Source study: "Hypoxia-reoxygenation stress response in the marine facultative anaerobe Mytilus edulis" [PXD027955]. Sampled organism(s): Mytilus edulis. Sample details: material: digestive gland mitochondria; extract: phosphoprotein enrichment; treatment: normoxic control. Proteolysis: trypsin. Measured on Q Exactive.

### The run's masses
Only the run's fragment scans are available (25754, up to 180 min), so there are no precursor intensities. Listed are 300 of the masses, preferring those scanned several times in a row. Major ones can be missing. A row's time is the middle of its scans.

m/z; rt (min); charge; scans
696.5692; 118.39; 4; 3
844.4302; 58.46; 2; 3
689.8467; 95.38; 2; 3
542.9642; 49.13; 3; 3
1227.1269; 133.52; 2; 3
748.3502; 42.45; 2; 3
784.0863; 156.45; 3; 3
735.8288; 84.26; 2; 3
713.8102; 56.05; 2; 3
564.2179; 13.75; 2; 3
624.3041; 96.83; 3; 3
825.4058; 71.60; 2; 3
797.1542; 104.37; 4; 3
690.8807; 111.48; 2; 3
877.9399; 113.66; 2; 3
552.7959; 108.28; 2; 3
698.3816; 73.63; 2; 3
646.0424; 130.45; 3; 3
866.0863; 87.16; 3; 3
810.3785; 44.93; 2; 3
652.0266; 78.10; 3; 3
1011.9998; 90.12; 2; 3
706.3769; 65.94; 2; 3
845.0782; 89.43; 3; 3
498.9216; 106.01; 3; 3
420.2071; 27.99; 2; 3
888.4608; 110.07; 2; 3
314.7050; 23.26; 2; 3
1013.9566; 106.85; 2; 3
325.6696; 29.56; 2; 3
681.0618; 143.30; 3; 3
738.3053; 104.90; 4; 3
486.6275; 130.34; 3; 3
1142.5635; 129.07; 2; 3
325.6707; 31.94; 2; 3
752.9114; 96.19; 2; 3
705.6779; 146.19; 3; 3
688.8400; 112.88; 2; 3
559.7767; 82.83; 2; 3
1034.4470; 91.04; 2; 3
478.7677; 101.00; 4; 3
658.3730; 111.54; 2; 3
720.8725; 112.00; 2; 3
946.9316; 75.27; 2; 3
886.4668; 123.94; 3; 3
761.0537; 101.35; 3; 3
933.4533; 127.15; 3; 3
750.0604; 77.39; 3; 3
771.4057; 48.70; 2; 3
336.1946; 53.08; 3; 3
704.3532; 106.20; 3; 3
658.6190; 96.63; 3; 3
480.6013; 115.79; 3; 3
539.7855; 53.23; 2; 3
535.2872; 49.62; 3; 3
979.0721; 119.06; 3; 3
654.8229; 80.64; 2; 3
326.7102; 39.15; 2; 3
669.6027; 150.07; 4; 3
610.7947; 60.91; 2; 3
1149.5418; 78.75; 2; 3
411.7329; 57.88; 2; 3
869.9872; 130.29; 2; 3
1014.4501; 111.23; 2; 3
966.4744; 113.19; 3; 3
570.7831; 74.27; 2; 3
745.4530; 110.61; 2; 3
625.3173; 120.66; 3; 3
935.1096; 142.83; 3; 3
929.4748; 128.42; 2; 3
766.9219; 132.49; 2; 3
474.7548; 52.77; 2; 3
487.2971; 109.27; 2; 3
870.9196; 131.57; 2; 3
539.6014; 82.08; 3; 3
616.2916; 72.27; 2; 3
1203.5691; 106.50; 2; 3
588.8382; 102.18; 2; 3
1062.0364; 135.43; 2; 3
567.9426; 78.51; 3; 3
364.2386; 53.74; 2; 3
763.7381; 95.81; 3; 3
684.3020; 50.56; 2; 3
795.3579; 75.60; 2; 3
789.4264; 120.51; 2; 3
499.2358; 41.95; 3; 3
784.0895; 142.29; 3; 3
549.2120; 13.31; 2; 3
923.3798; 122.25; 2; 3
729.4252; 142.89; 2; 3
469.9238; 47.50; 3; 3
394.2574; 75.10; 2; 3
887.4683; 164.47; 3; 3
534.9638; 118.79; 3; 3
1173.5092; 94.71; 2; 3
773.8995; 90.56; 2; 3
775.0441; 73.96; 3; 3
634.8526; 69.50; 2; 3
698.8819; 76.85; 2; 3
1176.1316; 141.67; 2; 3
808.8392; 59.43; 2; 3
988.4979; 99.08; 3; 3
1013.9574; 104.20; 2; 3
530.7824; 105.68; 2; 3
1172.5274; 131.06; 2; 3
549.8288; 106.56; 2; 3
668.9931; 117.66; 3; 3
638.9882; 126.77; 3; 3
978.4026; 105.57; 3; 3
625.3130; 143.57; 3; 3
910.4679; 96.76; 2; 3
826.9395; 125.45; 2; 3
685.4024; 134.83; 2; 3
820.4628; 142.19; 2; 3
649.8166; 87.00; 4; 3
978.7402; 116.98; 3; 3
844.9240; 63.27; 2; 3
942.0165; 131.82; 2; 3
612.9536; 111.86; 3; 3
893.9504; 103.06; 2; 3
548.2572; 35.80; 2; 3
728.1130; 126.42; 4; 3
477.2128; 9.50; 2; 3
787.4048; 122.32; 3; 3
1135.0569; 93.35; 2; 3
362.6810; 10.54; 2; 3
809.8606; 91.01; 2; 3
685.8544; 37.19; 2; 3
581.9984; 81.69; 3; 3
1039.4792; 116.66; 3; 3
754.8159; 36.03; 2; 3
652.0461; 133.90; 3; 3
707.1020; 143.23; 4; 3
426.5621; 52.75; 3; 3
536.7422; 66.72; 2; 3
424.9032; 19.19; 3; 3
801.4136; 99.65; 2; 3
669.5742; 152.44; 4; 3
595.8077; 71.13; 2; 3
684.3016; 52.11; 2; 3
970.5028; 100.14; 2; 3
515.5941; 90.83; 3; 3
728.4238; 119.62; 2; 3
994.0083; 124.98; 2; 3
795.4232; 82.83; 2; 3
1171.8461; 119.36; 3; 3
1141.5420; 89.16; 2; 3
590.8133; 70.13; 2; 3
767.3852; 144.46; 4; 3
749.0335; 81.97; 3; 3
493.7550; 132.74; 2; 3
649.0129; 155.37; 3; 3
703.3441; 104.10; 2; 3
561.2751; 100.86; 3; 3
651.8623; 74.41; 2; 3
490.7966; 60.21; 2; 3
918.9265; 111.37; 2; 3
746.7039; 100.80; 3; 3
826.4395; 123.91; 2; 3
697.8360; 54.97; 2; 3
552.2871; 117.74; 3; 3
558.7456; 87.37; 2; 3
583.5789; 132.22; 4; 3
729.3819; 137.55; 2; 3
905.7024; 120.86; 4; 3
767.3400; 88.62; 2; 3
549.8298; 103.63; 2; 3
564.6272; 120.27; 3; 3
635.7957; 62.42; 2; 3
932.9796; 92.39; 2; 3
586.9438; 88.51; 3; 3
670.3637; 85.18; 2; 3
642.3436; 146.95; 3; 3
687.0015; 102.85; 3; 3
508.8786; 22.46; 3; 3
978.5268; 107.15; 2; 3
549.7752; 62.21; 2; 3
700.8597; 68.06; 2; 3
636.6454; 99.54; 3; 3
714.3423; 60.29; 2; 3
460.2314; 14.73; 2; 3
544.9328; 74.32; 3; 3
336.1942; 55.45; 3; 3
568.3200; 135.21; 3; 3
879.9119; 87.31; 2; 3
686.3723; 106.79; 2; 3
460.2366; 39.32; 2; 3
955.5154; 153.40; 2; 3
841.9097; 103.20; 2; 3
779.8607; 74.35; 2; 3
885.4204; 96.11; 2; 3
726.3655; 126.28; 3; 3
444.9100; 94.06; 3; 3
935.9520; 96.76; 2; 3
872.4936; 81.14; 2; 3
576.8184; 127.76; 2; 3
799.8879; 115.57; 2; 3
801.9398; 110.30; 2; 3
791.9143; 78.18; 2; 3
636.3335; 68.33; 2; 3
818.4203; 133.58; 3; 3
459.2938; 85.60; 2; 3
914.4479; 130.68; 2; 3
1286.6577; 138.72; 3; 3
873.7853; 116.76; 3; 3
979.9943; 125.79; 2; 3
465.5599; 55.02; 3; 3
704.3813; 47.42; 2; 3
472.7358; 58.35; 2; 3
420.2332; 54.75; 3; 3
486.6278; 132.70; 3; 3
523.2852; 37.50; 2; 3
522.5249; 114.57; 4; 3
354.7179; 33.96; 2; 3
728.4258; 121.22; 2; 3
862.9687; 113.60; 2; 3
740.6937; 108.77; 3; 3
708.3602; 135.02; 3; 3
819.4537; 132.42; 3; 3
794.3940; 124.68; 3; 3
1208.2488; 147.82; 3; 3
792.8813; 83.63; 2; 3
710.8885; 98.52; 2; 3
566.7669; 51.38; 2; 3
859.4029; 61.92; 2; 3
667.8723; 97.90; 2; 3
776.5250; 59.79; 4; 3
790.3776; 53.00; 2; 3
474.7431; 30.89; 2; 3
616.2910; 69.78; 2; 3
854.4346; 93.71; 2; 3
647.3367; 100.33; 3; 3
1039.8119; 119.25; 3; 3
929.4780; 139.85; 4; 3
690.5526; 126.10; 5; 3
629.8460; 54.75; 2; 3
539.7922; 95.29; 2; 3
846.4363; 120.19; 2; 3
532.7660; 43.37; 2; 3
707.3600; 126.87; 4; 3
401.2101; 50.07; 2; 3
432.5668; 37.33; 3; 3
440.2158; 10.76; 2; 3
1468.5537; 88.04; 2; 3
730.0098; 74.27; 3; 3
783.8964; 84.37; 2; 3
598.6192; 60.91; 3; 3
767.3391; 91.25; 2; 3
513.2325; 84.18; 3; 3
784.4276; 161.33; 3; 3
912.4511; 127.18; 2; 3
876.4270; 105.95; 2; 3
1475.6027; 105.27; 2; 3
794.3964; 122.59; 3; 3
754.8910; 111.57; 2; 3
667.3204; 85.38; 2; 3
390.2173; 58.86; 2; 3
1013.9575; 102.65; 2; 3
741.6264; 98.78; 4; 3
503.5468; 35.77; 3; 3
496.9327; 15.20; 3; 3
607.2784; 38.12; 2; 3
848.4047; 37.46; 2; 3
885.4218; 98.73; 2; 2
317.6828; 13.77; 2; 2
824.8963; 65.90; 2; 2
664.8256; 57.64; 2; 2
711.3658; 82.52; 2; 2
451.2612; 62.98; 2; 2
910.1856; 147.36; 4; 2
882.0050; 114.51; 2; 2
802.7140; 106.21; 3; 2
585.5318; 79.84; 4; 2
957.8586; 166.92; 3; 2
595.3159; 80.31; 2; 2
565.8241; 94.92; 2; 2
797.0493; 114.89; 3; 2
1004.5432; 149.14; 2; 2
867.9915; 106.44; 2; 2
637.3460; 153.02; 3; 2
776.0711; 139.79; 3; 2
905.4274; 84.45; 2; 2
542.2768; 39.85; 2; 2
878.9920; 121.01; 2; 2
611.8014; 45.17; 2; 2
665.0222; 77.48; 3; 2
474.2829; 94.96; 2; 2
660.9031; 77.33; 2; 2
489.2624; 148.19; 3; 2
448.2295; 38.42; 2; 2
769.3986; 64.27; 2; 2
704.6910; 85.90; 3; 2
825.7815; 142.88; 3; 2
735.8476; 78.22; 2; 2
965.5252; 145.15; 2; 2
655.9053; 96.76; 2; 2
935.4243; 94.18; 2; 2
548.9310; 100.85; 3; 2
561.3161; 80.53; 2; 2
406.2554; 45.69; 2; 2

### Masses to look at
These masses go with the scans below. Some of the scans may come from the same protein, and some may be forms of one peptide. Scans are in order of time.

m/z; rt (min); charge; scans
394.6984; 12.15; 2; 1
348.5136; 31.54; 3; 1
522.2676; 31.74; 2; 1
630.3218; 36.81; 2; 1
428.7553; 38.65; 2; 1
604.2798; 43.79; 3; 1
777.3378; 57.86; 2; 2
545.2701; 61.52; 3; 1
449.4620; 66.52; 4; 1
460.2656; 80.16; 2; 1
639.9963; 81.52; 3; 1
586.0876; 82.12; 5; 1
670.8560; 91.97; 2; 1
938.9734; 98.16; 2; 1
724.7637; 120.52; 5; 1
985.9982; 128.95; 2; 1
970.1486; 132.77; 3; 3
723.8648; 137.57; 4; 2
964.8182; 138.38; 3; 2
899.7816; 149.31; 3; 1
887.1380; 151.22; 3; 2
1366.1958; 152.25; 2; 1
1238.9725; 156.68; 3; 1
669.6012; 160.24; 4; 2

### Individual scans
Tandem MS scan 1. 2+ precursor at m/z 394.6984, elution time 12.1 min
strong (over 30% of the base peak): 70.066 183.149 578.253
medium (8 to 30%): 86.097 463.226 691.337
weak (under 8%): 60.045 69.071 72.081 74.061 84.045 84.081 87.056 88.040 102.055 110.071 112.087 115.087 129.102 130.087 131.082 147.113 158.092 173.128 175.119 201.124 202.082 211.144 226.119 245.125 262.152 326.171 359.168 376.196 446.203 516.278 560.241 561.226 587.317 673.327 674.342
Best match: PLDSNSR
How sure: 0.99
Interpreted peaks: imm(S) (60.045), imm(P) (70.066), imm(L/I) (86.097), imm(N) (87.056), imm(D) (88.040), imm(R-17) (112.087), y1-17 (158.092), y1 (175.119), a2 (183.149), internal SN (202.082), b2 (211.144), y2-17 (245.125), y2 (262.152), b3 (326.171), y3-17 (359.168), y3 (376.196), y4-17 (446.203), y4 (463.226), y5-18 (560.241), y5-17 (561.226), y5 (578.253), y6-18 (673.327), y6 (691.337)

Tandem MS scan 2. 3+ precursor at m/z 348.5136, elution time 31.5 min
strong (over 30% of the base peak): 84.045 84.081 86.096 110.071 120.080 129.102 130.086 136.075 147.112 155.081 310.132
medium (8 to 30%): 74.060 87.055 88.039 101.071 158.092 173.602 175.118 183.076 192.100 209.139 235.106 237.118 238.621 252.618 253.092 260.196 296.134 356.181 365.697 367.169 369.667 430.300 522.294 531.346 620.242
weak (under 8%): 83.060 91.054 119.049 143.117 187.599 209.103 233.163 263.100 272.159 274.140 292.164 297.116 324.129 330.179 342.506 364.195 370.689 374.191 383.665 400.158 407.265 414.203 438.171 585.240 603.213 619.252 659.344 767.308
Best match: QANAHDFIK
How sure: 0.99
Interpreted peaks: y1(2+) (74.060), imm(Q-17) (84.045), imm(K-17) (84.081), imm(L/I) (86.096), imm(N) (87.055), imm(D) (88.039), a1 (101.071), imm(H) (110.071), imm(F) (120.080), y1-18 (129.102), y1-17 (130.086), y1 (147.112), b2-17 (183.076), internal AH (209.103), b5-18(2+) (252.618), internal HD (253.092), y2 (260.196), b3-18 (296.134), b3-17 (297.116), b6-18(2+) (310.132), internal AHD (324.129), y5(2+) (330.179), precursor-18(3+) (342.506), y6(2+) (365.697), b4-18 (367.169), b7-18(2+) (383.665), internal HDF (400.158), y3 (407.265), y7-17(2+) (414.203), internal NAHD (438.171), y4 (522.294), b6-18 (619.252), b6-17 (620.242), y5 (659.344), b7-17 (767.308)

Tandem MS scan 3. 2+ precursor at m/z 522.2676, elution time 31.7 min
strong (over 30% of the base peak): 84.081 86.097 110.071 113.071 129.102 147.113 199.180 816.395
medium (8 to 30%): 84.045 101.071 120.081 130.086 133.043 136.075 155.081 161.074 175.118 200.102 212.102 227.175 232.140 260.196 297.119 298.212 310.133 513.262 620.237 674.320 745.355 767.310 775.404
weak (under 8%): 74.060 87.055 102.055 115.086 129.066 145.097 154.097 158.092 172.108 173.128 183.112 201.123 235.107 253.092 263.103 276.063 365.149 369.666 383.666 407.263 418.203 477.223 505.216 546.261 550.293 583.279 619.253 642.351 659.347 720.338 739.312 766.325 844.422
The same neutral mass as scan 2, at another charge and at about the same time. Shared peaks include scan 2's y1, y2, y3 and y5.
Best match: QANAHDFIK
How sure: 0.99
Interpreted peaks: imm(Q-17) (84.045), imm(K-17) (84.081), imm(L/I) (86.097), imm(N) (87.055), a1 (101.071), imm(H) (110.071), imm(F) (120.081), y1-18 (129.102), y1-17 (130.086), y1 (147.113), a2 (172.108), b2 (200.102), y2 (260.196), b3-17 (297.119), b6-18(2+) (310.133), b7-18(2+) (383.666), y3 (407.263), b5-17 (505.216), precursor-18(2+) (513.262), b6-18 (619.253), b6-17 (620.237), y5 (659.347), b7-18 (766.325), b7-17 (767.310), y7 (844.422)
Apparently also in the isolation window: LLAAGAQADGR (2+), giving y1 (175.118), b2 (227.175), y2 (232.140), b3 (298.212), y4 (418.203), y5 (546.261), y7 (674.320), y8 (745.355), y9 (816.395)

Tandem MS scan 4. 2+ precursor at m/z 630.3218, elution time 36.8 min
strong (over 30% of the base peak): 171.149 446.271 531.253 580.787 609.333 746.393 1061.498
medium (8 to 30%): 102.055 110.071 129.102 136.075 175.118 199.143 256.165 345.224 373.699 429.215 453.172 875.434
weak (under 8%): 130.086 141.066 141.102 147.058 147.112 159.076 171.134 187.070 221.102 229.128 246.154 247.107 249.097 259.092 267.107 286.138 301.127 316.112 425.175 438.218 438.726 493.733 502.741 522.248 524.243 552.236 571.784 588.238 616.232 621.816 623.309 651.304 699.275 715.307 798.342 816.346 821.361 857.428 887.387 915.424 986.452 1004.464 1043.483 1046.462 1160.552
Best match: VVGEEHYTVAR
How sure: 0.99
Interpreted peaks: imm(E) (102.055), imm(H) (110.071), imm(Y) (136.075), internal GE-28 (159.076), a2 (171.149), y1 (175.118), internal GE (187.070), b2 (199.143), y2-17 (229.128), y2 (246.154), internal EH-18 (249.097), b3 (256.165), internal EE (259.092), internal EH (267.107), internal VGE (286.138), internal HY (301.127), internal GEE (316.112), y3 (345.224), y6(2+) (373.699), y7-18(2+) (429.215), y7(2+) (438.218), y4 (446.271), internal GEEH (453.172), y8-18(2+) (493.733), y8(2+) (502.741), y9-18(2+) (522.248), y9(2+) (531.253), y10-18(2+) (571.784), y10(2+) (580.787), y5 (609.333), a6 (623.309), b6 (651.304), y6 (746.393), y7-18 (857.428), y7 (875.434), b8 (915.424), y9-18 (1043.483), y9 (1061.498)

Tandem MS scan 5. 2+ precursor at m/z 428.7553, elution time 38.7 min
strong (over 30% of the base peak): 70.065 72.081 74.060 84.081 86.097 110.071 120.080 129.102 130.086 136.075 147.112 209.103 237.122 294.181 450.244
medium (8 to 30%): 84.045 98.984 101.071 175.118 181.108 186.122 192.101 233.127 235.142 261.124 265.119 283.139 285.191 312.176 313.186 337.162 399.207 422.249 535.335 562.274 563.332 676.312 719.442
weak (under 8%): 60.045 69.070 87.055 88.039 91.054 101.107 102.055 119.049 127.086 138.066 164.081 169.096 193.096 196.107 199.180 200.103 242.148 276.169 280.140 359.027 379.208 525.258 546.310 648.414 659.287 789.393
Best match: HAAGLIFK
How sure: 0.99
Interpreted peaks: imm(K-17) (84.081), imm(L/I) (86.097), imm(K) (101.107), imm(H) (110.071), imm(F) (120.080), y1-18 (129.102), y1-17 (130.086), y1 (147.112), a2 (181.108), internal AAG (200.103), b2 (209.103), internal AGL (242.148), y2-18 (276.169), b3 (280.140), y2 (294.181), internal AAGL (313.186), b4 (337.162), a5 (422.249), b5 (450.244), a6 (535.335), b6 (563.332), y7 (719.442)

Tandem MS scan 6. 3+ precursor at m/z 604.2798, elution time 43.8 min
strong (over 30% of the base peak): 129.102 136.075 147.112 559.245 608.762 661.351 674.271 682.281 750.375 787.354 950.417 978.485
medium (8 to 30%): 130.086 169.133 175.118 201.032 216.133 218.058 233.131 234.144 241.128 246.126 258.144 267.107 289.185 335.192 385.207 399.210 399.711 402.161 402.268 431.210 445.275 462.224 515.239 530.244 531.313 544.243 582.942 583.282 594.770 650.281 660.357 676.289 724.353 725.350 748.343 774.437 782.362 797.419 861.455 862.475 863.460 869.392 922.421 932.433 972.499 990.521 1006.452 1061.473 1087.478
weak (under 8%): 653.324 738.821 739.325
Best match: TREGN[Deamidated]DLYHEM[Oxidation]ITSK
How sure: 0.98
Interpreted peaks: y1-18 (129.102), y1-17 (130.086), imm(Y) (136.075), y1 (147.112), y2-18 (216.133), y2 (234.144), b2-17 (241.128), internal HE (267.107), y3 (335.192), y7-64(2+) (399.210), y7(2+) (431.210), y5-64 (531.313), b9(2+) (544.243), b5 (559.245), b10(2+) (608.762), y6-64 (660.357), b6 (674.271), b11(2+) (682.281), y6 (724.353), b12(2+) (738.821), b12(2+) 13C (739.325), b7 (787.354), y7-64 (797.419), a8 (922.421), b8 (950.417), b9 (1087.478)

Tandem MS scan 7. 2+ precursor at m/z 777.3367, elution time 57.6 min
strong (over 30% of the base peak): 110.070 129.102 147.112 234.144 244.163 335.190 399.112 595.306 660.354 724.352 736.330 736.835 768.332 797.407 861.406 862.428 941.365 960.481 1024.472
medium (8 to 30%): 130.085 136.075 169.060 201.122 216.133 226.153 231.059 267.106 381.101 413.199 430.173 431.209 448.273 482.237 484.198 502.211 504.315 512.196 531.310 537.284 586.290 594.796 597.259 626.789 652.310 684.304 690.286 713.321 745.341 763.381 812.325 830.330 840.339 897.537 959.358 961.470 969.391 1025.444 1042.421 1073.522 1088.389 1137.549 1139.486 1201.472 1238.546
Compared with scan 6, this peptide measures about 257.16 Da lighter. The peaks in common include that scan's y1, y2, y3, y6 and y7(2+). Shifted by that mass: that scan's b9 to 830.330 (b7 here).
Best match: EGN[Deamidated]DLYHEM[Oxidation]ITSK
How sure: 0.99
Interpreted peaks: imm(H) (110.070), y1-18 (129.102), y1-17 (130.085), imm(Y) (136.075), y1 (147.112), b2-18 (169.060), y2-18 (216.133), internal N[Deamidated]D (231.059), y2 (234.144), internal HE (267.106), y3 (335.190), b4-18 (399.112), y7(2+) (431.209), y4 (448.273), b5-18 (512.196), y5-64 (531.310), y10-64(2+) (594.796), y5 (595.306), y10(2+) (626.789), y11-64(2+) (652.310), y6-64 (660.354), y11(2+) (684.304), y6 (724.352), precursor-64(2+) (745.341), precursor-18(2+) (768.332), y7-64 (797.407), b7-18 (812.325), b7 (830.330), y7 (861.406), b8-18 (941.365), b8 (959.358), y8 (1024.472), b9-18 (1088.389), y9 (1137.549), b10-18 (1201.472)

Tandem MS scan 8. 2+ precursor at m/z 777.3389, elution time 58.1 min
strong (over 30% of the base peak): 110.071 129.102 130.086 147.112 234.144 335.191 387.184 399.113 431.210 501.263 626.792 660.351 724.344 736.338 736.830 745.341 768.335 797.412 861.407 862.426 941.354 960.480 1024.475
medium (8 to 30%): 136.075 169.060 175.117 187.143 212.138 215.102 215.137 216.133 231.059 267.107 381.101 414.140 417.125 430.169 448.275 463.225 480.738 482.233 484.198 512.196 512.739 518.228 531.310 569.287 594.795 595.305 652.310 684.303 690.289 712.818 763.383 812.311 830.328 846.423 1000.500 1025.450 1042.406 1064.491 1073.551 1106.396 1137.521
Same precursor as scan 7. Shared peaks include that scan's y4, y5, y6, y7, y7(2+), y8, y10(2+) and y11(2+).
Best match: EGN[Deamidated]DLYHEM[Oxidation]ITSK
How sure: 0.99
Interpreted peaks: imm(H) (110.071), y1-18 (129.102), y1-17 (130.086), imm(Y) (136.075), y1 (147.112), b2-18 (169.060), internal IT-28 (187.143), internal IT (215.137), y2-18 (216.133), internal N[Deamidated]D (231.059), y2 (234.144), internal HE (267.107), y3 (335.191), b4-18 (399.113), internal HEM[Oxidation] (414.140), b4 (417.125), internal YHE (430.169), y7(2+) (431.210), y4 (448.275), y8-64(2+) (480.738), b5-18 (512.196), y8(2+) (512.739), y5-64 (531.310), y9(2+) (569.287), y10-64(2+) (594.795), y5 (595.305), y10(2+) (626.792), y11-64(2+) (652.310), y6-64 (660.351), y11(2+) (684.303), y12(2+) (712.818), y6 (724.344), precursor-64(2+) (745.341), precursor-18(2+) (768.335), y7-64 (797.412), b7-18 (812.311), b7 (830.328), y7 (861.407), b8-18 (941.354), y8 (1024.475), b9-64 (1042.406), y9-64 (1073.551), b9 (1106.396)

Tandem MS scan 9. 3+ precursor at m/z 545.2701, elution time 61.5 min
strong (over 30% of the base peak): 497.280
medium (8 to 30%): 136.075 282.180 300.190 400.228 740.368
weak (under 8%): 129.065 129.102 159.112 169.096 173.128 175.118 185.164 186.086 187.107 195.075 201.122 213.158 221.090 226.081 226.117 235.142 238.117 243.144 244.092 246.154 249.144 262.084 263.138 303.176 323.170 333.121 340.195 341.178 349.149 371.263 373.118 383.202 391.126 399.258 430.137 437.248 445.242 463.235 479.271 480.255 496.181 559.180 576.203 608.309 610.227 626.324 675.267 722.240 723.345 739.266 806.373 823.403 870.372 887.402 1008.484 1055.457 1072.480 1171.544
Best match: VSLVYGQM[Oxidation]NEPPGAR
How sure: 0.99
Interpreted peaks: internal GA (129.065), imm(Y) (136.075), a2 (159.112), b2-18 (169.096), internal SL-28 (173.128), y1 (175.118), internal LV-28 (185.164), internal GQ (186.086), b2 (187.107), internal SL (201.122), internal LV (213.158), internal YG (221.090), internal NE-18 (226.081), internal PGA (226.117), internal VY-28 (235.142), internal NE (244.092), y2 (246.154), y5(2+) (249.144), internal M[Oxidation]N (262.084), internal VY (263.138), b3-18 (282.180), b3 (300.190), y3 (303.176), internal PPGA (323.170), internal GQM[Oxidation] (333.121), internal YGQ (349.149), a4 (371.263), internal M[Oxidation]NE-18 (373.118), y4-17 (383.202), internal M[Oxidation]NE (391.126), b4 (399.258), y4 (400.228), y5-17 (480.255), internal YGQM[Oxidation] (496.181), y5 (497.280), y6-18 (608.309), y6 (626.324), y7 (740.368), y8-64 (823.403), y8-17 (870.372), y8 (887.402), b9 (1008.484), y10-17 (1055.457), y10 (1072.480), y11-64 (1171.544)

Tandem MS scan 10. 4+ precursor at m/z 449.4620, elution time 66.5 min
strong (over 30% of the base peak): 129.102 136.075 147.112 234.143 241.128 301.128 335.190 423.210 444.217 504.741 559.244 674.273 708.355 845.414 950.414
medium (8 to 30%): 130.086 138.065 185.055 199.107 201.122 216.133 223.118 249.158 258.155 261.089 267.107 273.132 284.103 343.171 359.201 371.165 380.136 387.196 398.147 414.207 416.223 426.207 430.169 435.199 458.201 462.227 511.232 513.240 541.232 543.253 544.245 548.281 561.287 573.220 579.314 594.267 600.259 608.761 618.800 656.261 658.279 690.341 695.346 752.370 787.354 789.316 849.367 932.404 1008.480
Against scan 6, the neutral mass is about 16.00 Da lighter. Recurring here: scan 6's b6, b7, b8, b9(2+), b10(2+), y1, y2 and y3. Shifted by that mass, divided by the ion's charge: scan 6's y6 to 708.355, y7(2+) to 423.210.
Best match: TREGN[Deamidated]DLYHEMITSK
How sure: 0.99
Interpreted peaks: y1-18 (129.102), y1-17 (130.086), imm(Y) (136.075), y1 (147.112), y2-18 (216.133), y2 (234.143), b2-17 (241.128), b2 (258.155), internal EM (261.089), internal HE (267.107), internal YH-28 (273.132), internal YH (301.128), y3 (335.190), internal REG (343.171), a3 (359.201), internal HEM-18 (380.136), b3 (387.196), internal HEM (398.147), y7-18(2+) (414.207), a4 (416.223), y7(2+) (423.210), b4-18 (426.207), internal YHE (430.169), b4 (444.217), y8(2+) (504.741), internal HEMI (511.232), b5-18 (541.232), internal LYHE (543.253), b9(2+) (544.245), b5 (559.244), y9(2+) (561.287), y5 (579.314), b10(2+) (608.761), y10(2+) (618.800), b6-18 (656.261), b6 (674.273), y6-18 (690.341), y6 (708.355), b7 (787.354), y7 (845.414), b8-18 (932.404), b8 (950.414), y8 (1008.480)

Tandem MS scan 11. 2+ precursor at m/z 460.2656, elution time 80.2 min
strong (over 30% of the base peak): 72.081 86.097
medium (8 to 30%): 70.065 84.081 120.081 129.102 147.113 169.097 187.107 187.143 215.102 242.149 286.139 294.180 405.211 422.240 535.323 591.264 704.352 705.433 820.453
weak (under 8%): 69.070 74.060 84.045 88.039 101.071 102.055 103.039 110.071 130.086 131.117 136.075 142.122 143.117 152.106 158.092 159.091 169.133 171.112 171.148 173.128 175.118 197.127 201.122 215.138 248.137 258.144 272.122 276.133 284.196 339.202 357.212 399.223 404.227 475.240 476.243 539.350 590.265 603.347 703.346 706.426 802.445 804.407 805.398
Best match: VDGLIQFK
How sure: 0.99
Interpreted peaks: imm(V) (72.081), imm(Q-17) (84.045), imm(K-17) (84.081), imm(L/I) (86.097), imm(D) (88.039), imm(Q) (101.071), imm(F) (120.081), y1-18 (129.102), y1-17 (130.086), internal GL-28 (143.117), y1 (147.113), internal GL (171.112), a2 (187.107), b2 (215.102), internal IQ (242.149), internal QF-28 (248.137), b3 (272.122), internal QF (276.133), internal GLI (284.196), internal DGL (286.139), y2 (294.180), internal DGLI (399.223), y3-18 (404.227), y3-17 (405.211), y3 (422.240), y4 (535.323), y6 (705.433), y7-18 (802.445), y7 (820.453)

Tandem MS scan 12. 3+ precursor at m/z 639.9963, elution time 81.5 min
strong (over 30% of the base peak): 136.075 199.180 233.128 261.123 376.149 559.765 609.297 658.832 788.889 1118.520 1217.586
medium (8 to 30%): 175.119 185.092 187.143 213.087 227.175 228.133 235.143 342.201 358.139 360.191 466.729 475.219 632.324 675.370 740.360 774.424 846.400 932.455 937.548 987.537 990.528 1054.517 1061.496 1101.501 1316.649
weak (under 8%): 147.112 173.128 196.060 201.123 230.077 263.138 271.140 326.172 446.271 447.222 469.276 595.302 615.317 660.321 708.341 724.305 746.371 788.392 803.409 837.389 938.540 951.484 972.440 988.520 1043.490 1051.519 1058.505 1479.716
Best match: ILDPYVVGEEH[Carbamidomethyl]YTVAR
How sure: 0.70
Interpreted peaks: imm(Y) (136.075), internal TV-28 (173.128), y1 (175.119), internal DP-28 (185.092), a2 (199.180), internal TV (201.123), internal DP (213.087), b2 (227.175), internal PY-28 (233.128), internal YV-28 (235.143), internal PY (261.123), internal YV (263.138), internal LDP (326.172), b3 (342.201), internal PYV (360.191), internal DPY (376.149), y4 (446.271), y7(2+) (466.729), internal DPYV (475.219), y9(2+) (559.765), y10(2+) (609.297), y11(2+) (658.832), y12(2+) (740.360), y13(2+) (788.889), y6 (803.409), y14-18(2+) (837.389), y14(2+) (846.400), y7 (932.455), y8-18 (1043.490), y8 (1061.496), y9-17 (1101.501), y9 (1118.520), y10 (1217.586), y11 (1316.649), y12 (1479.716)

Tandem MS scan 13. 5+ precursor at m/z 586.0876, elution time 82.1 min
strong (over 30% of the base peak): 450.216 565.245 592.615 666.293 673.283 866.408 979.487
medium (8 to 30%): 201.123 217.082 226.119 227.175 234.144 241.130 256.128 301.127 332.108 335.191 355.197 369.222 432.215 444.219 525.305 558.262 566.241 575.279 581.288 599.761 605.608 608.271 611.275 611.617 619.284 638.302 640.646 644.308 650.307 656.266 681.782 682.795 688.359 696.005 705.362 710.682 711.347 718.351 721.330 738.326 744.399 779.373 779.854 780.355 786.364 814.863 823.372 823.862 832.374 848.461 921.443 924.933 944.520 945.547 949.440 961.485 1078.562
Relative to scan 10, the neutral mass is about 1131.58 Da heavier. The peaks in common include that scan's b4, y2 and y3.
Best match: TREGNDLYHEM[Oxidation]ITSK[Carbamidomethyl]VISLTDDTSK
How sure: 0.90
Interpreted peaks: internal IS (201.123), internal TD (217.082), y2 (234.144), b2-17 (241.130), internal YH (301.127), internal TDD (332.108), y3 (335.191), y4-18 (432.215), b4 (444.219), y4 (450.216), b5 (558.262), y5 (565.245), b10-17(2+) (599.761), b10(2+) (608.271), b6-17 (656.266), y6 (666.293), b6 (673.283), b11(2+) (681.782), b12(2+) (738.326), y7 (779.373), b13-18(2+) (779.854), b13-17(2+) (780.355), b7 (786.364), b14-18(2+) (823.372), b14-17(2+) (823.862), b14(2+) (832.374), y8 (866.408), a8 (921.443), b15(2+) (924.933), b8 (949.440), y9-18 (961.485), y9 (979.487), y10 (1078.562)

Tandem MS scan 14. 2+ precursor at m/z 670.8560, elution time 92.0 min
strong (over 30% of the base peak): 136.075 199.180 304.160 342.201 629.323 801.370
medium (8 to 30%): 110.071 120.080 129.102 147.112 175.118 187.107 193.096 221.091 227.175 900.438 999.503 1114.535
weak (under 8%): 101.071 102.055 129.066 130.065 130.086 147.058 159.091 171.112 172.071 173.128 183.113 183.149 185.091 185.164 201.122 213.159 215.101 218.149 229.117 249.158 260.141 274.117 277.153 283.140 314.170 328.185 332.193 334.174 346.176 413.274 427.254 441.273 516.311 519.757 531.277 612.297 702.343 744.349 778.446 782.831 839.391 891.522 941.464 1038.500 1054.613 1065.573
Best match: IIN[Deamidated]VVGDPIDER
How sure: 0.99
Interpreted peaks: imm(E) (102.055), y1 (175.118), internal N[Deamidated]V-28 (187.107), a2 (199.180), internal IN[Deamidated]-28 (201.122), internal N[Deamidated]V (215.101), b2 (227.175), internal IN[Deamidated] (229.117), y2 (304.160), internal N[Deamidated]VV (314.170), internal IN[Deamidated]V (328.185), b3 (342.201), a4 (413.274), internal IN[Deamidated]VV (427.254), b4 (441.273), y5-17 (612.297), y5 (629.323), y6 (744.349), y7 (801.370), y8 (900.438), y9 (999.503), y10 (1114.535)

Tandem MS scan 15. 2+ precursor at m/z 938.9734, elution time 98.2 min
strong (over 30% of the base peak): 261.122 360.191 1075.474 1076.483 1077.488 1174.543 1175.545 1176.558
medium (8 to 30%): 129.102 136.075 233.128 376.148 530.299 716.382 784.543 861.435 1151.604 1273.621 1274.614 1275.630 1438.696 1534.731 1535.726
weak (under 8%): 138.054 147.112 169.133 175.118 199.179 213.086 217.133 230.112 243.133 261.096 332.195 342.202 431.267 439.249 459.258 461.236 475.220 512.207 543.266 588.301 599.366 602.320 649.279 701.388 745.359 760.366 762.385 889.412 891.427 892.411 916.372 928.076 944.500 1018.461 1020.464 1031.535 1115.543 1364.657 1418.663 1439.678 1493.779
Best match: ILDPYVVGEEH[Oxidation]YTVAR
How sure: 0.70
Interpreted peaks: imm(Y) (136.075), y1 (175.118), a2 (199.179), b3 (342.202), internal PYV (360.191), internal DPY (376.148), b4 (439.249), internal PYVV (459.258), b5 (602.320), b6 (701.388), y6-17 (745.359), y6 (762.385), y7 (891.427), y8 (1020.464), y9 (1077.488), b10 (1115.543), y10 (1176.558), y11 (1275.630), y12 (1438.696), y13 (1535.726)

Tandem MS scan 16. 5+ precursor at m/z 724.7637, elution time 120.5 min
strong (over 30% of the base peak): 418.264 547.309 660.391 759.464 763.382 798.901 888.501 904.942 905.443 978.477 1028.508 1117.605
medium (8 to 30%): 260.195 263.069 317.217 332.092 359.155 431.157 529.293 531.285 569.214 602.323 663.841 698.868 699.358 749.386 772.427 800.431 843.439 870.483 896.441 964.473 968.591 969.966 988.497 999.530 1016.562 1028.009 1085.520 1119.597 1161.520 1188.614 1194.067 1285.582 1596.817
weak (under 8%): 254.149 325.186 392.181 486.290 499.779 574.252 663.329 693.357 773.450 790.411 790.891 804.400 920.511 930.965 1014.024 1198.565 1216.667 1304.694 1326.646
Best match: GPVNTDKYLSIHAEAPDFVDM[Oxidation]SVTQEVLETGIK
How sure: 0.99
Interpreted peaks: b3 (254.149), y2 (260.195), internal DM[Oxidation] (263.069), y3 (317.217), internal TQE (359.155), y4 (418.264), y9-18(2+) (499.779), y5-18 (529.293), y5 (547.309), internal PDFVD (574.252), y6 (660.391), b13(2+) (698.868), y7 (759.464), b14(2+) (763.382), b15(2+) (798.901), y8-18 (870.483), y8 (888.501), b17(2+) (904.942), b17(2+) 13C (905.443), b18-17(2+) (969.966), b18(2+) (978.477), b9 (988.497), y9-17 (999.530), y9 (1016.562), b19(2+) (1028.009), b19(2+) 13C (1028.508), b20(2+) (1085.520), y10 (1117.605), b11 (1188.614), y11 (1216.667), b15 (1596.817)
Apparently also in the isolation window: DLYANTVLSGGSTM[Oxidation]FAGIADR (3+), giving b3 (392.181), y5 (531.285), y6 (602.323), y7 (749.386), y13 (1285.582)

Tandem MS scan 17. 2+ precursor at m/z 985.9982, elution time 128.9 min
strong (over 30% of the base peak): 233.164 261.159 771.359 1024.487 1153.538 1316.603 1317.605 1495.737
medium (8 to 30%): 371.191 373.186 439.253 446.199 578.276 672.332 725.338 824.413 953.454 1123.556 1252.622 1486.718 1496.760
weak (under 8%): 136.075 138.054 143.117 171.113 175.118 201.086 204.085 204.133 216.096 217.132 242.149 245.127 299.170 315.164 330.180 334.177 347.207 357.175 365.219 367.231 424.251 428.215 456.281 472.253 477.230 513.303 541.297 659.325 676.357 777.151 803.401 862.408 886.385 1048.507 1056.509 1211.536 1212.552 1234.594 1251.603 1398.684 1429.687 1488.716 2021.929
Best match: FLSQPFQVAEVFTGSEGK
How sure: 0.99
Interpreted peaks: y2 (204.133), a2 (233.164), b2 (261.159), internal QVA (299.170), y3-18 (315.164), b3-18 (330.180), internal QPF (373.186), internal QVAE (428.215), internal PFQV (472.253), y5 (477.230), y6 (578.276), internal PFQVAE (672.332), y7 (725.338), y15-18(2+) (803.401), y8 (824.413), y9 (953.454), y10 (1024.487), y11 (1123.556), y12-17 (1234.594), y12 (1251.603), y13 (1398.684), y14 (1495.737)

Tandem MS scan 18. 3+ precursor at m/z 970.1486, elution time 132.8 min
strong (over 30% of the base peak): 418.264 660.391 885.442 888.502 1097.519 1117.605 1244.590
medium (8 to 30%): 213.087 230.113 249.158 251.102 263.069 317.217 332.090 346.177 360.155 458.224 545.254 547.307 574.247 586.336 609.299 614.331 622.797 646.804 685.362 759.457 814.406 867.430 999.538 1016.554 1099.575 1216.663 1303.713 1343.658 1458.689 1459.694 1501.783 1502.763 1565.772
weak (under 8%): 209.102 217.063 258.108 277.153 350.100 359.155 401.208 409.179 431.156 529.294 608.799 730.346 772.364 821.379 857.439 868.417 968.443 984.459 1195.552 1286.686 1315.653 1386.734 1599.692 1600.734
Against scan 16, the neutral mass is about 711.36 Da lighter. The peaks in common include that scan's y4, y5, y6, y7, y8, y9, y10 and y11. Shifted by that mass, divided by the ion's charge: that scan's b15 to 885.442 (b8 here), b18(2+) to 622.797 (b11(2+) here).
Best match: YLSIHAEAPDFVDM[Oxidation]SVTQEVLETGIK
How sure: 0.99
Interpreted peaks: internal HA (209.102), internal PD (213.087), internal TQ (230.113), a2 (249.158), internal QE (258.108), internal DM[Oxidation] (263.069), b2 (277.153), y3 (317.217), internal DM[Oxidation]S-18 (332.090), b3-18 (346.177), internal DM[Oxidation]S (350.100), internal TQE (359.155), internal PDF (360.155), internal HAEA (409.179), y4 (418.264), internal VTQE (458.224), y5-18 (529.294), y5 (547.307), internal PDFVD (574.247), a5 (586.336), b5 (614.331), b11(2+) (622.797), y6 (660.391), b6 (685.362), y7 (759.457), b7 (814.406), b8-18 (867.430), b8 (885.442), y8 (888.502), y9-17 (999.538), y9 (1016.554), b10 (1097.519), y10 (1117.605), y11 (1216.663), b11 (1244.590), y12-17 (1286.686), y12 (1303.713), b12 (1343.658), y13-64 (1386.734), b13 (1458.689), b13 13C (1459.694), y14 (1565.772)

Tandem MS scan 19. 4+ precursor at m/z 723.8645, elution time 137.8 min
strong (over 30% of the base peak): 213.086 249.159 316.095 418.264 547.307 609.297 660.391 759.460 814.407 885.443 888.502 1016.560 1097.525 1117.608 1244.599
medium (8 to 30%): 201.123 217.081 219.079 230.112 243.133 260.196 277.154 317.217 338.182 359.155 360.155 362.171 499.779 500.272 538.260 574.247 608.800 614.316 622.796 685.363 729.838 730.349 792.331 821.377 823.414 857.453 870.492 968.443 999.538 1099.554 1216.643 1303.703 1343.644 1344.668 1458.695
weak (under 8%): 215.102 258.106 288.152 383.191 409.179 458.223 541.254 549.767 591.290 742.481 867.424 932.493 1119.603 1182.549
Relative to scan 18, the neutral mass is about 16.00 Da lighter. Shared peaks include that scan's y4, y5, y6, y7, y8, y9, y10 and y12.
Best match: YLSIHAEAPDFVDMSVTQEVLETGIK
How sure: 0.99
Interpreted peaks: y4-17(2+) (201.123), internal PD (213.086), internal VD (215.102), internal MS (219.079), internal TQ (230.112), internal LE (243.133), a2 (249.159), internal QE (258.106), y2 (260.196), b2 (277.154), internal SVT (288.152), y3 (317.217), internal SIH (338.182), internal TQE (359.155), internal PDF (360.155), internal DFV (362.171), internal HAEA (409.179), y4 (418.264), internal VTQE (458.223), y9-18(2+) (499.779), y9-17(2+) (500.272), y5 (547.307), internal PDFVD (574.247), b11(2+) (622.796), y6 (660.391), b6 (685.363), y7 (759.460), b7 (814.407), a8 (857.453), b8-18 (867.424), y8-18 (870.492), b8 (885.443), y8 (888.502), y9-17 (999.538), y9 (1016.560), b10 (1097.525), y10 (1117.608), b11 (1244.599), y12 (1303.703), b13 (1458.695)

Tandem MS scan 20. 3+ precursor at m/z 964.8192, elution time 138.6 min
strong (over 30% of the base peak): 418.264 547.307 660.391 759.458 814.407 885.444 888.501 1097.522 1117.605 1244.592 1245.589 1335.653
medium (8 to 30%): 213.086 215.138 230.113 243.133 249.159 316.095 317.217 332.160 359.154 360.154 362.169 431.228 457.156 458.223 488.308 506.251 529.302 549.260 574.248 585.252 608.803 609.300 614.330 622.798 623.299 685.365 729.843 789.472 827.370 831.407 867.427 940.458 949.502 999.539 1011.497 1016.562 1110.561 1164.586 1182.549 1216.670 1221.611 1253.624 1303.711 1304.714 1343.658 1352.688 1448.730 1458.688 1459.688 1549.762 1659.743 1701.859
Same neutral mass as scan 19, at another charge. The peaks in common include scan 19's y4, y5, y6, y7, y8, y9, y10 and y12.
Best match: YLSIHAEAPDFVDMSVTQEVLETGIK
How sure: 0.99
Interpreted peaks: internal PD (213.086), internal LE-28 (215.138), internal TQ (230.113), internal LE (243.133), a2 (249.159), y3 (317.217), internal TQE (359.154), internal PDF (360.154), internal DFV (362.169), y4 (418.264), internal VTQE (458.223), y5-18 (529.302), y5 (547.307), b10(2+) (549.260), internal PDFVD (574.248), b5 (614.330), b11(2+) (622.798), b11(2+) 13C (623.299), y6 (660.391), b6 (685.365), b13(2+) (729.843), y7 (759.458), b7 (814.407), b8-18 (867.427), b8 (885.444), y8 (888.501), y9-17 (999.539), y9 (1016.562), b10 (1097.522), y10 (1117.605), y11 (1216.670), b11 (1244.592), b11 13C (1245.589), y12 (1303.711), y12 13C (1304.714), b12 (1343.658), b13 (1458.688), b13 13C (1459.688), y14 (1549.762)

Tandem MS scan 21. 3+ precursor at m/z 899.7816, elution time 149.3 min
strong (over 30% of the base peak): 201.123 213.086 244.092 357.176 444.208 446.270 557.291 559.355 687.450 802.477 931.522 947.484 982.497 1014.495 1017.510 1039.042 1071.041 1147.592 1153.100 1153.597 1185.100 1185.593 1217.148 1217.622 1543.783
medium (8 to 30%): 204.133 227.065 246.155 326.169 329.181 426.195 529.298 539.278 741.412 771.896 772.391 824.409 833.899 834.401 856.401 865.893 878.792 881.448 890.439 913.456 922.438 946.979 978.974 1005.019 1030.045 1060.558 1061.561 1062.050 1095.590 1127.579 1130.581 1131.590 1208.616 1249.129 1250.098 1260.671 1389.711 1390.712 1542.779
Best match: SLQDIIAILGMDELSEEDKLTVAR, carrying a calcium ion in place of two protons (+37.947 Da) at an undetermined site
How sure: 0.90
Interpreted peaks: b2 (201.123), internal QD (244.092), y2 (246.155), b3 (329.181), internal LQD (357.176), b4-18 (426.195), b4 (444.208), y4 (446.270), a5 (529.298), b5-18 (539.278), b5 (557.291), y5 (559.355), y6 (687.450), b7 (741.412), y7 (802.477), y15(2+) (865.893), y16(2+) (922.438), y8 (931.522), y17(2+) (978.974), y18(2+) (1014.495), y9 (1060.558), y9 13C (1061.561), y19(2+) (1071.041), y20(2+) (1127.579), y10-17 (1130.581), y10-17 13C (1131.590), y10 (1147.592), y22(2+) (1249.129), y11 (1260.671), y12 (1389.711), y12 13C (1390.712)

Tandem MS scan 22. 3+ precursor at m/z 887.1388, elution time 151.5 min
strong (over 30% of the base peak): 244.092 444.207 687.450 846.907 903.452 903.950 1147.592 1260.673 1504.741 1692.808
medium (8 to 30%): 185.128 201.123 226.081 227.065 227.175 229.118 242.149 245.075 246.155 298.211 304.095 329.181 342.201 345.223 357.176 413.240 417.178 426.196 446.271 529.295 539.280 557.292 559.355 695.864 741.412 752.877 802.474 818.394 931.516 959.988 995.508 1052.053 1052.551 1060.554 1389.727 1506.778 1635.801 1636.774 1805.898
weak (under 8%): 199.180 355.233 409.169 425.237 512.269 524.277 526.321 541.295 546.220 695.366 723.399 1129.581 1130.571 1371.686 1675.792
Compared with scan 21, this peptide measures about 37.93 Da lighter. The peaks in common include scan 21's y5, y6, y7, y8, y9, y10, y11 and y12. Moved by the same mass, divided by the ion's charge: that scan's y18(2+) to 995.508.
Best match: SLQDIIAILGMDELSEEDKLTVAR
How sure: 0.90
Interpreted peaks: internal IA (185.128), internal II-28 (199.180), b2 (201.123), internal DE-18 (227.065), internal II (227.175), internal DI (229.118), internal LQ (242.149), internal QD (244.092), internal DE (245.075), y2 (246.155), internal IIA (298.211), internal GMD (304.095), b3 (329.181), internal DII (342.201), y3 (345.223), internal AILG (355.233), internal LQD (357.176), internal DIIA (413.240), internal LGMD (417.178), b4-18 (426.196), b4 (444.207), y4 (446.271), a5 (529.295), b5-18 (539.280), b5 (557.292), y5 (559.355), y6 (687.450), y12(2+) (695.366), y12(2+) 13C (695.864), b7-18 (723.399), b7 (741.412), y13(2+) (752.877), y7 (802.474), y14(2+) (818.394), y15(2+) (846.907), y16(2+) (903.452), y16(2+) 13C (903.950), y8 (931.516), y17(2+) (959.988), y18(2+) (995.508), y19(2+) (1052.053), y19(2+) 13C (1052.551), y9 (1060.554), y10-18 (1129.581), y10-17 (1130.571), y10 (1147.592), y11 (1260.673), y12 (1389.727), y13 (1504.741), y15-17 (1675.792), y15 (1692.808), y16 (1805.898)

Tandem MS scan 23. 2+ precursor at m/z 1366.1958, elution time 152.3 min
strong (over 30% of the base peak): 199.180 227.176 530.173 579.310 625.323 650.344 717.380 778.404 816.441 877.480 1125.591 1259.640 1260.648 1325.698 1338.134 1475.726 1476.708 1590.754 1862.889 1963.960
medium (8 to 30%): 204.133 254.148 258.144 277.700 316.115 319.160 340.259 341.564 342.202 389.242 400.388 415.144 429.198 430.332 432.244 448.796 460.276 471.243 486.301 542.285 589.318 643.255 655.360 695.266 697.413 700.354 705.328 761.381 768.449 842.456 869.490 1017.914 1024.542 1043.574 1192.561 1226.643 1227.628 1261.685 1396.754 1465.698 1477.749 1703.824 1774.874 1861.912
Best match: ILLLDEATSALDSESENIVQEALEK picked at isotope +1
How sure: 0.99
Interpreted peaks: a2 (199.180), b2 (227.176), y2-18 (258.144), internal DEA (316.115), b3 (340.259), internal LLD (342.202), y3 (389.242), internal LDEA (429.198), y4 (460.276), internal LLDE (471.243), y5 (589.318), b6 (697.413), y6-17 (700.354), y6 (717.380), b7 (768.449), y7 (816.441), b8 (869.490), y9 (1043.574), y11 (1259.640), y11 13C (1260.648), y13 (1475.726), y14 (1590.754), y15 (1703.824), y16 (1774.874), y17 (1861.912)

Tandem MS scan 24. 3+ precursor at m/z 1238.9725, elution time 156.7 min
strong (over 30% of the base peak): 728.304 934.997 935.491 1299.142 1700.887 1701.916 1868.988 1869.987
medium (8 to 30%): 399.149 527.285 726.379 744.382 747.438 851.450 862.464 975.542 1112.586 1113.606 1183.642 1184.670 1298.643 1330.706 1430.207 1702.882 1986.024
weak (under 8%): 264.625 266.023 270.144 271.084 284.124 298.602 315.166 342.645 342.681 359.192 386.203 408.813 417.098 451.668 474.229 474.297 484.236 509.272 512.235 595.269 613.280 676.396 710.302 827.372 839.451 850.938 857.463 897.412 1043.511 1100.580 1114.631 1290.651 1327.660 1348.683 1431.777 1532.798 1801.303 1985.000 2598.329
Best match: GSITSVQAIYVPADDLTDPAPATTFAHLDATTVLSR
How sure: 0.90
Interpreted peaks: internal PAT (270.144), internal PAD (284.124), internal SVQ (315.166), b4 (359.192), internal SVQA (386.203), internal PADD (399.149), y4 (474.297), internal PADDL (512.235), b6-18 (527.285), internal PADDLT (613.280), y6 (676.396), b8-18 (726.379), b8 (744.382), y7 (747.438), b9-18 (839.451), y16(2+) (850.938), b9 (857.463), y8 (862.464), y18(2+) (934.997), y18(2+) 13C (935.491), y9 (975.542), y10 (1112.586), y11 (1183.642), y25(2+) (1298.643), y25(2+) 13C (1299.142), y12 (1330.706), y13 (1431.777), y14 (1532.798), y16 (1700.887), y18 (1868.988), y18 13C (1869.987)

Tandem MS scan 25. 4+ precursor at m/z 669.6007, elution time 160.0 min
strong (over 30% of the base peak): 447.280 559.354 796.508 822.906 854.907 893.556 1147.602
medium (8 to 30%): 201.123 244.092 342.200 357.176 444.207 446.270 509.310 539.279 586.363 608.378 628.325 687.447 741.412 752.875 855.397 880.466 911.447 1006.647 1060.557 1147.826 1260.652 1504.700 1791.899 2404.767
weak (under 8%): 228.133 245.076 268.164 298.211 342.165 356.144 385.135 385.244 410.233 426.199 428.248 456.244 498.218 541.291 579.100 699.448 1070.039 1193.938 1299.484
Relative to scan 22, this peptide measures about 15.98 Da heavier. Shared peaks include that scan's b4, b7, y4, y5, y6, y9, y10 and y13(2+). Shifted by that mass, divided by the ion's charge: that scan's y15(2+) to 854.907, y16(2+) to 911.447.
Best match: SLQDIIAILGM[Oxidation]DELSEEDKLTVAR
How sure: 0.99
Interpreted peaks: b2 (201.123), y7(3+) (268.164), internal IIA (298.211), internal DII (342.200), internal LQD (357.176), b4-18 (426.199), b4 (444.207), y4 (446.270), b5-18 (539.279), y5 (559.354), y6 (687.447), b7 (741.412), y13(2+) (752.875), y15-64(2+) (822.906), y15(2+) (854.907), y16(2+) (911.447), y9 (1060.557), y10 (1147.602)
Apparently also in the isolation window: VVSVIGAVVDVQFDEDLPPILNALR (4+), giving b4 (385.244), y5 (586.363), y6 (699.448), y8 (893.556)

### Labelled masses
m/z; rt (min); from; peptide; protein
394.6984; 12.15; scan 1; PLDSNSR; ATP synthase subunit beta (Q6PTH6)
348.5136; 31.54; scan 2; QANAHDFIK; ABCB1 (A0A8S3SN35)
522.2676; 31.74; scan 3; QANAHDFIK; ABCB1 (A0A8S3SN35)
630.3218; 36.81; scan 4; VVGEEHYTVAR; ATP synthase subunit beta (Q6PTH6)
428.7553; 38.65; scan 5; HAAGLIFK; ABCB1 (A0A8S3SN35)
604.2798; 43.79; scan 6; TREGN[Deamidated]DLYHEM[Oxidation]ITSK; ATP synthase subunit beta (Q6PTH6)
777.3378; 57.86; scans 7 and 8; EGN[Deamidated]DLYHEM[Oxidation]ITSK; ATP synthase subunit beta (Q6PTH6)
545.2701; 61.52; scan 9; VSLVYGQM[Oxidation]NEPPGAR; ATP synthase subunit beta (Q6PTH6)
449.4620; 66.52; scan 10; TREGN[Deamidated]DLYHEMITSK; ATP synthase subunit beta (Q6PTH6)
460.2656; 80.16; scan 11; VDGLIQFK; ABCB1 (A0A8S3SN35)
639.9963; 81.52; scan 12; ILDPYVVGEEH[Carbamidomethyl]YTVAR (uncertain); ATP synthase subunit beta (Q6PTH6), if the peptide is right
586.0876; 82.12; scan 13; TREGNDLYHEM[Oxidation]ITSK[Carbamidomethyl]VISLTDDTSK; ATP synthase subunit beta (Q6PTH6)
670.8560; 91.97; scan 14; IIN[Deamidated]VVGDPIDER; ATP synthase subunit beta (Q6PTH6)
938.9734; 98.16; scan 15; ILDPYVVGEEH[Oxidation]YTVAR (uncertain); ATP synthase subunit beta (Q6PTH6), if the peptide is right
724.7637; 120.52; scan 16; GPVNTDKYLSIHAEAPDFVDM[Oxidation]SVTQEVLETGIK; ATP synthase subunit beta (Q6PTH6)
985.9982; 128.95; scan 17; FLSQPFQVAEVFTGSEGK; ATP synthase subunit beta (Q6PTH6)
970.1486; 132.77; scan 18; YLSIHAEAPDFVDM[Oxidation]SVTQEVLETGIK; ATP synthase subunit beta (Q6PTH6)
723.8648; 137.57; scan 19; YLSIHAEAPDFVDMSVTQEVLETGIK; ATP synthase subunit beta (Q6PTH6)
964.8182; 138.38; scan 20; YLSIHAEAPDFVDMSVTQEVLETGIK; ATP synthase subunit beta (Q6PTH6)
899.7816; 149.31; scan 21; SLQDIIAILGMDELSEEDKLTVAR with a calcium ion in place of two protons (+37.947 Da); the site is not settled; ATP synthase subunit beta (Q6PTH6)
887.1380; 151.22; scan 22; SLQDIIAILGMDELSEEDKLTVAR; ATP synthase subunit beta (Q6PTH6)
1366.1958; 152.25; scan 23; ILLLDEATSALDSESENIVQEALEK picked at isotope +1; ABCB1 (A0A8S3SN35)
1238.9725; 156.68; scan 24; GSITSVQAIYVPADDLTDPAPATTFAHLDATTVLSR; ATP synthase subunit beta (Q6PTH6)
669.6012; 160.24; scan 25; SLQDIIAILGM[Oxidation]DELSEEDKLTVAR; ATP synthase subunit beta (Q6PTH6)

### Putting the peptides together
- Scans 1, 4, 6, 7, 8, 9, 10, 13, 14, 16, 17, 18, 19, 20, 21, 22, 24 and 25: 12 peptides of ATP synthase subunit beta (Q6PTH6). These scans cover residues 67-111, 163-202, 275-310, 323-329, 335-345, 356-379 and 386-403 of its 427 residues. Scans 12 and 15 may belong here too.
- Scans 2, 3, 5, 11 and 23: 4 peptides of ABCB1 (MEDL_34698, A0A8S3SN35). These scans cover residues 321-329, 366-390, 828-835 and 856-863 of its 1102 residues.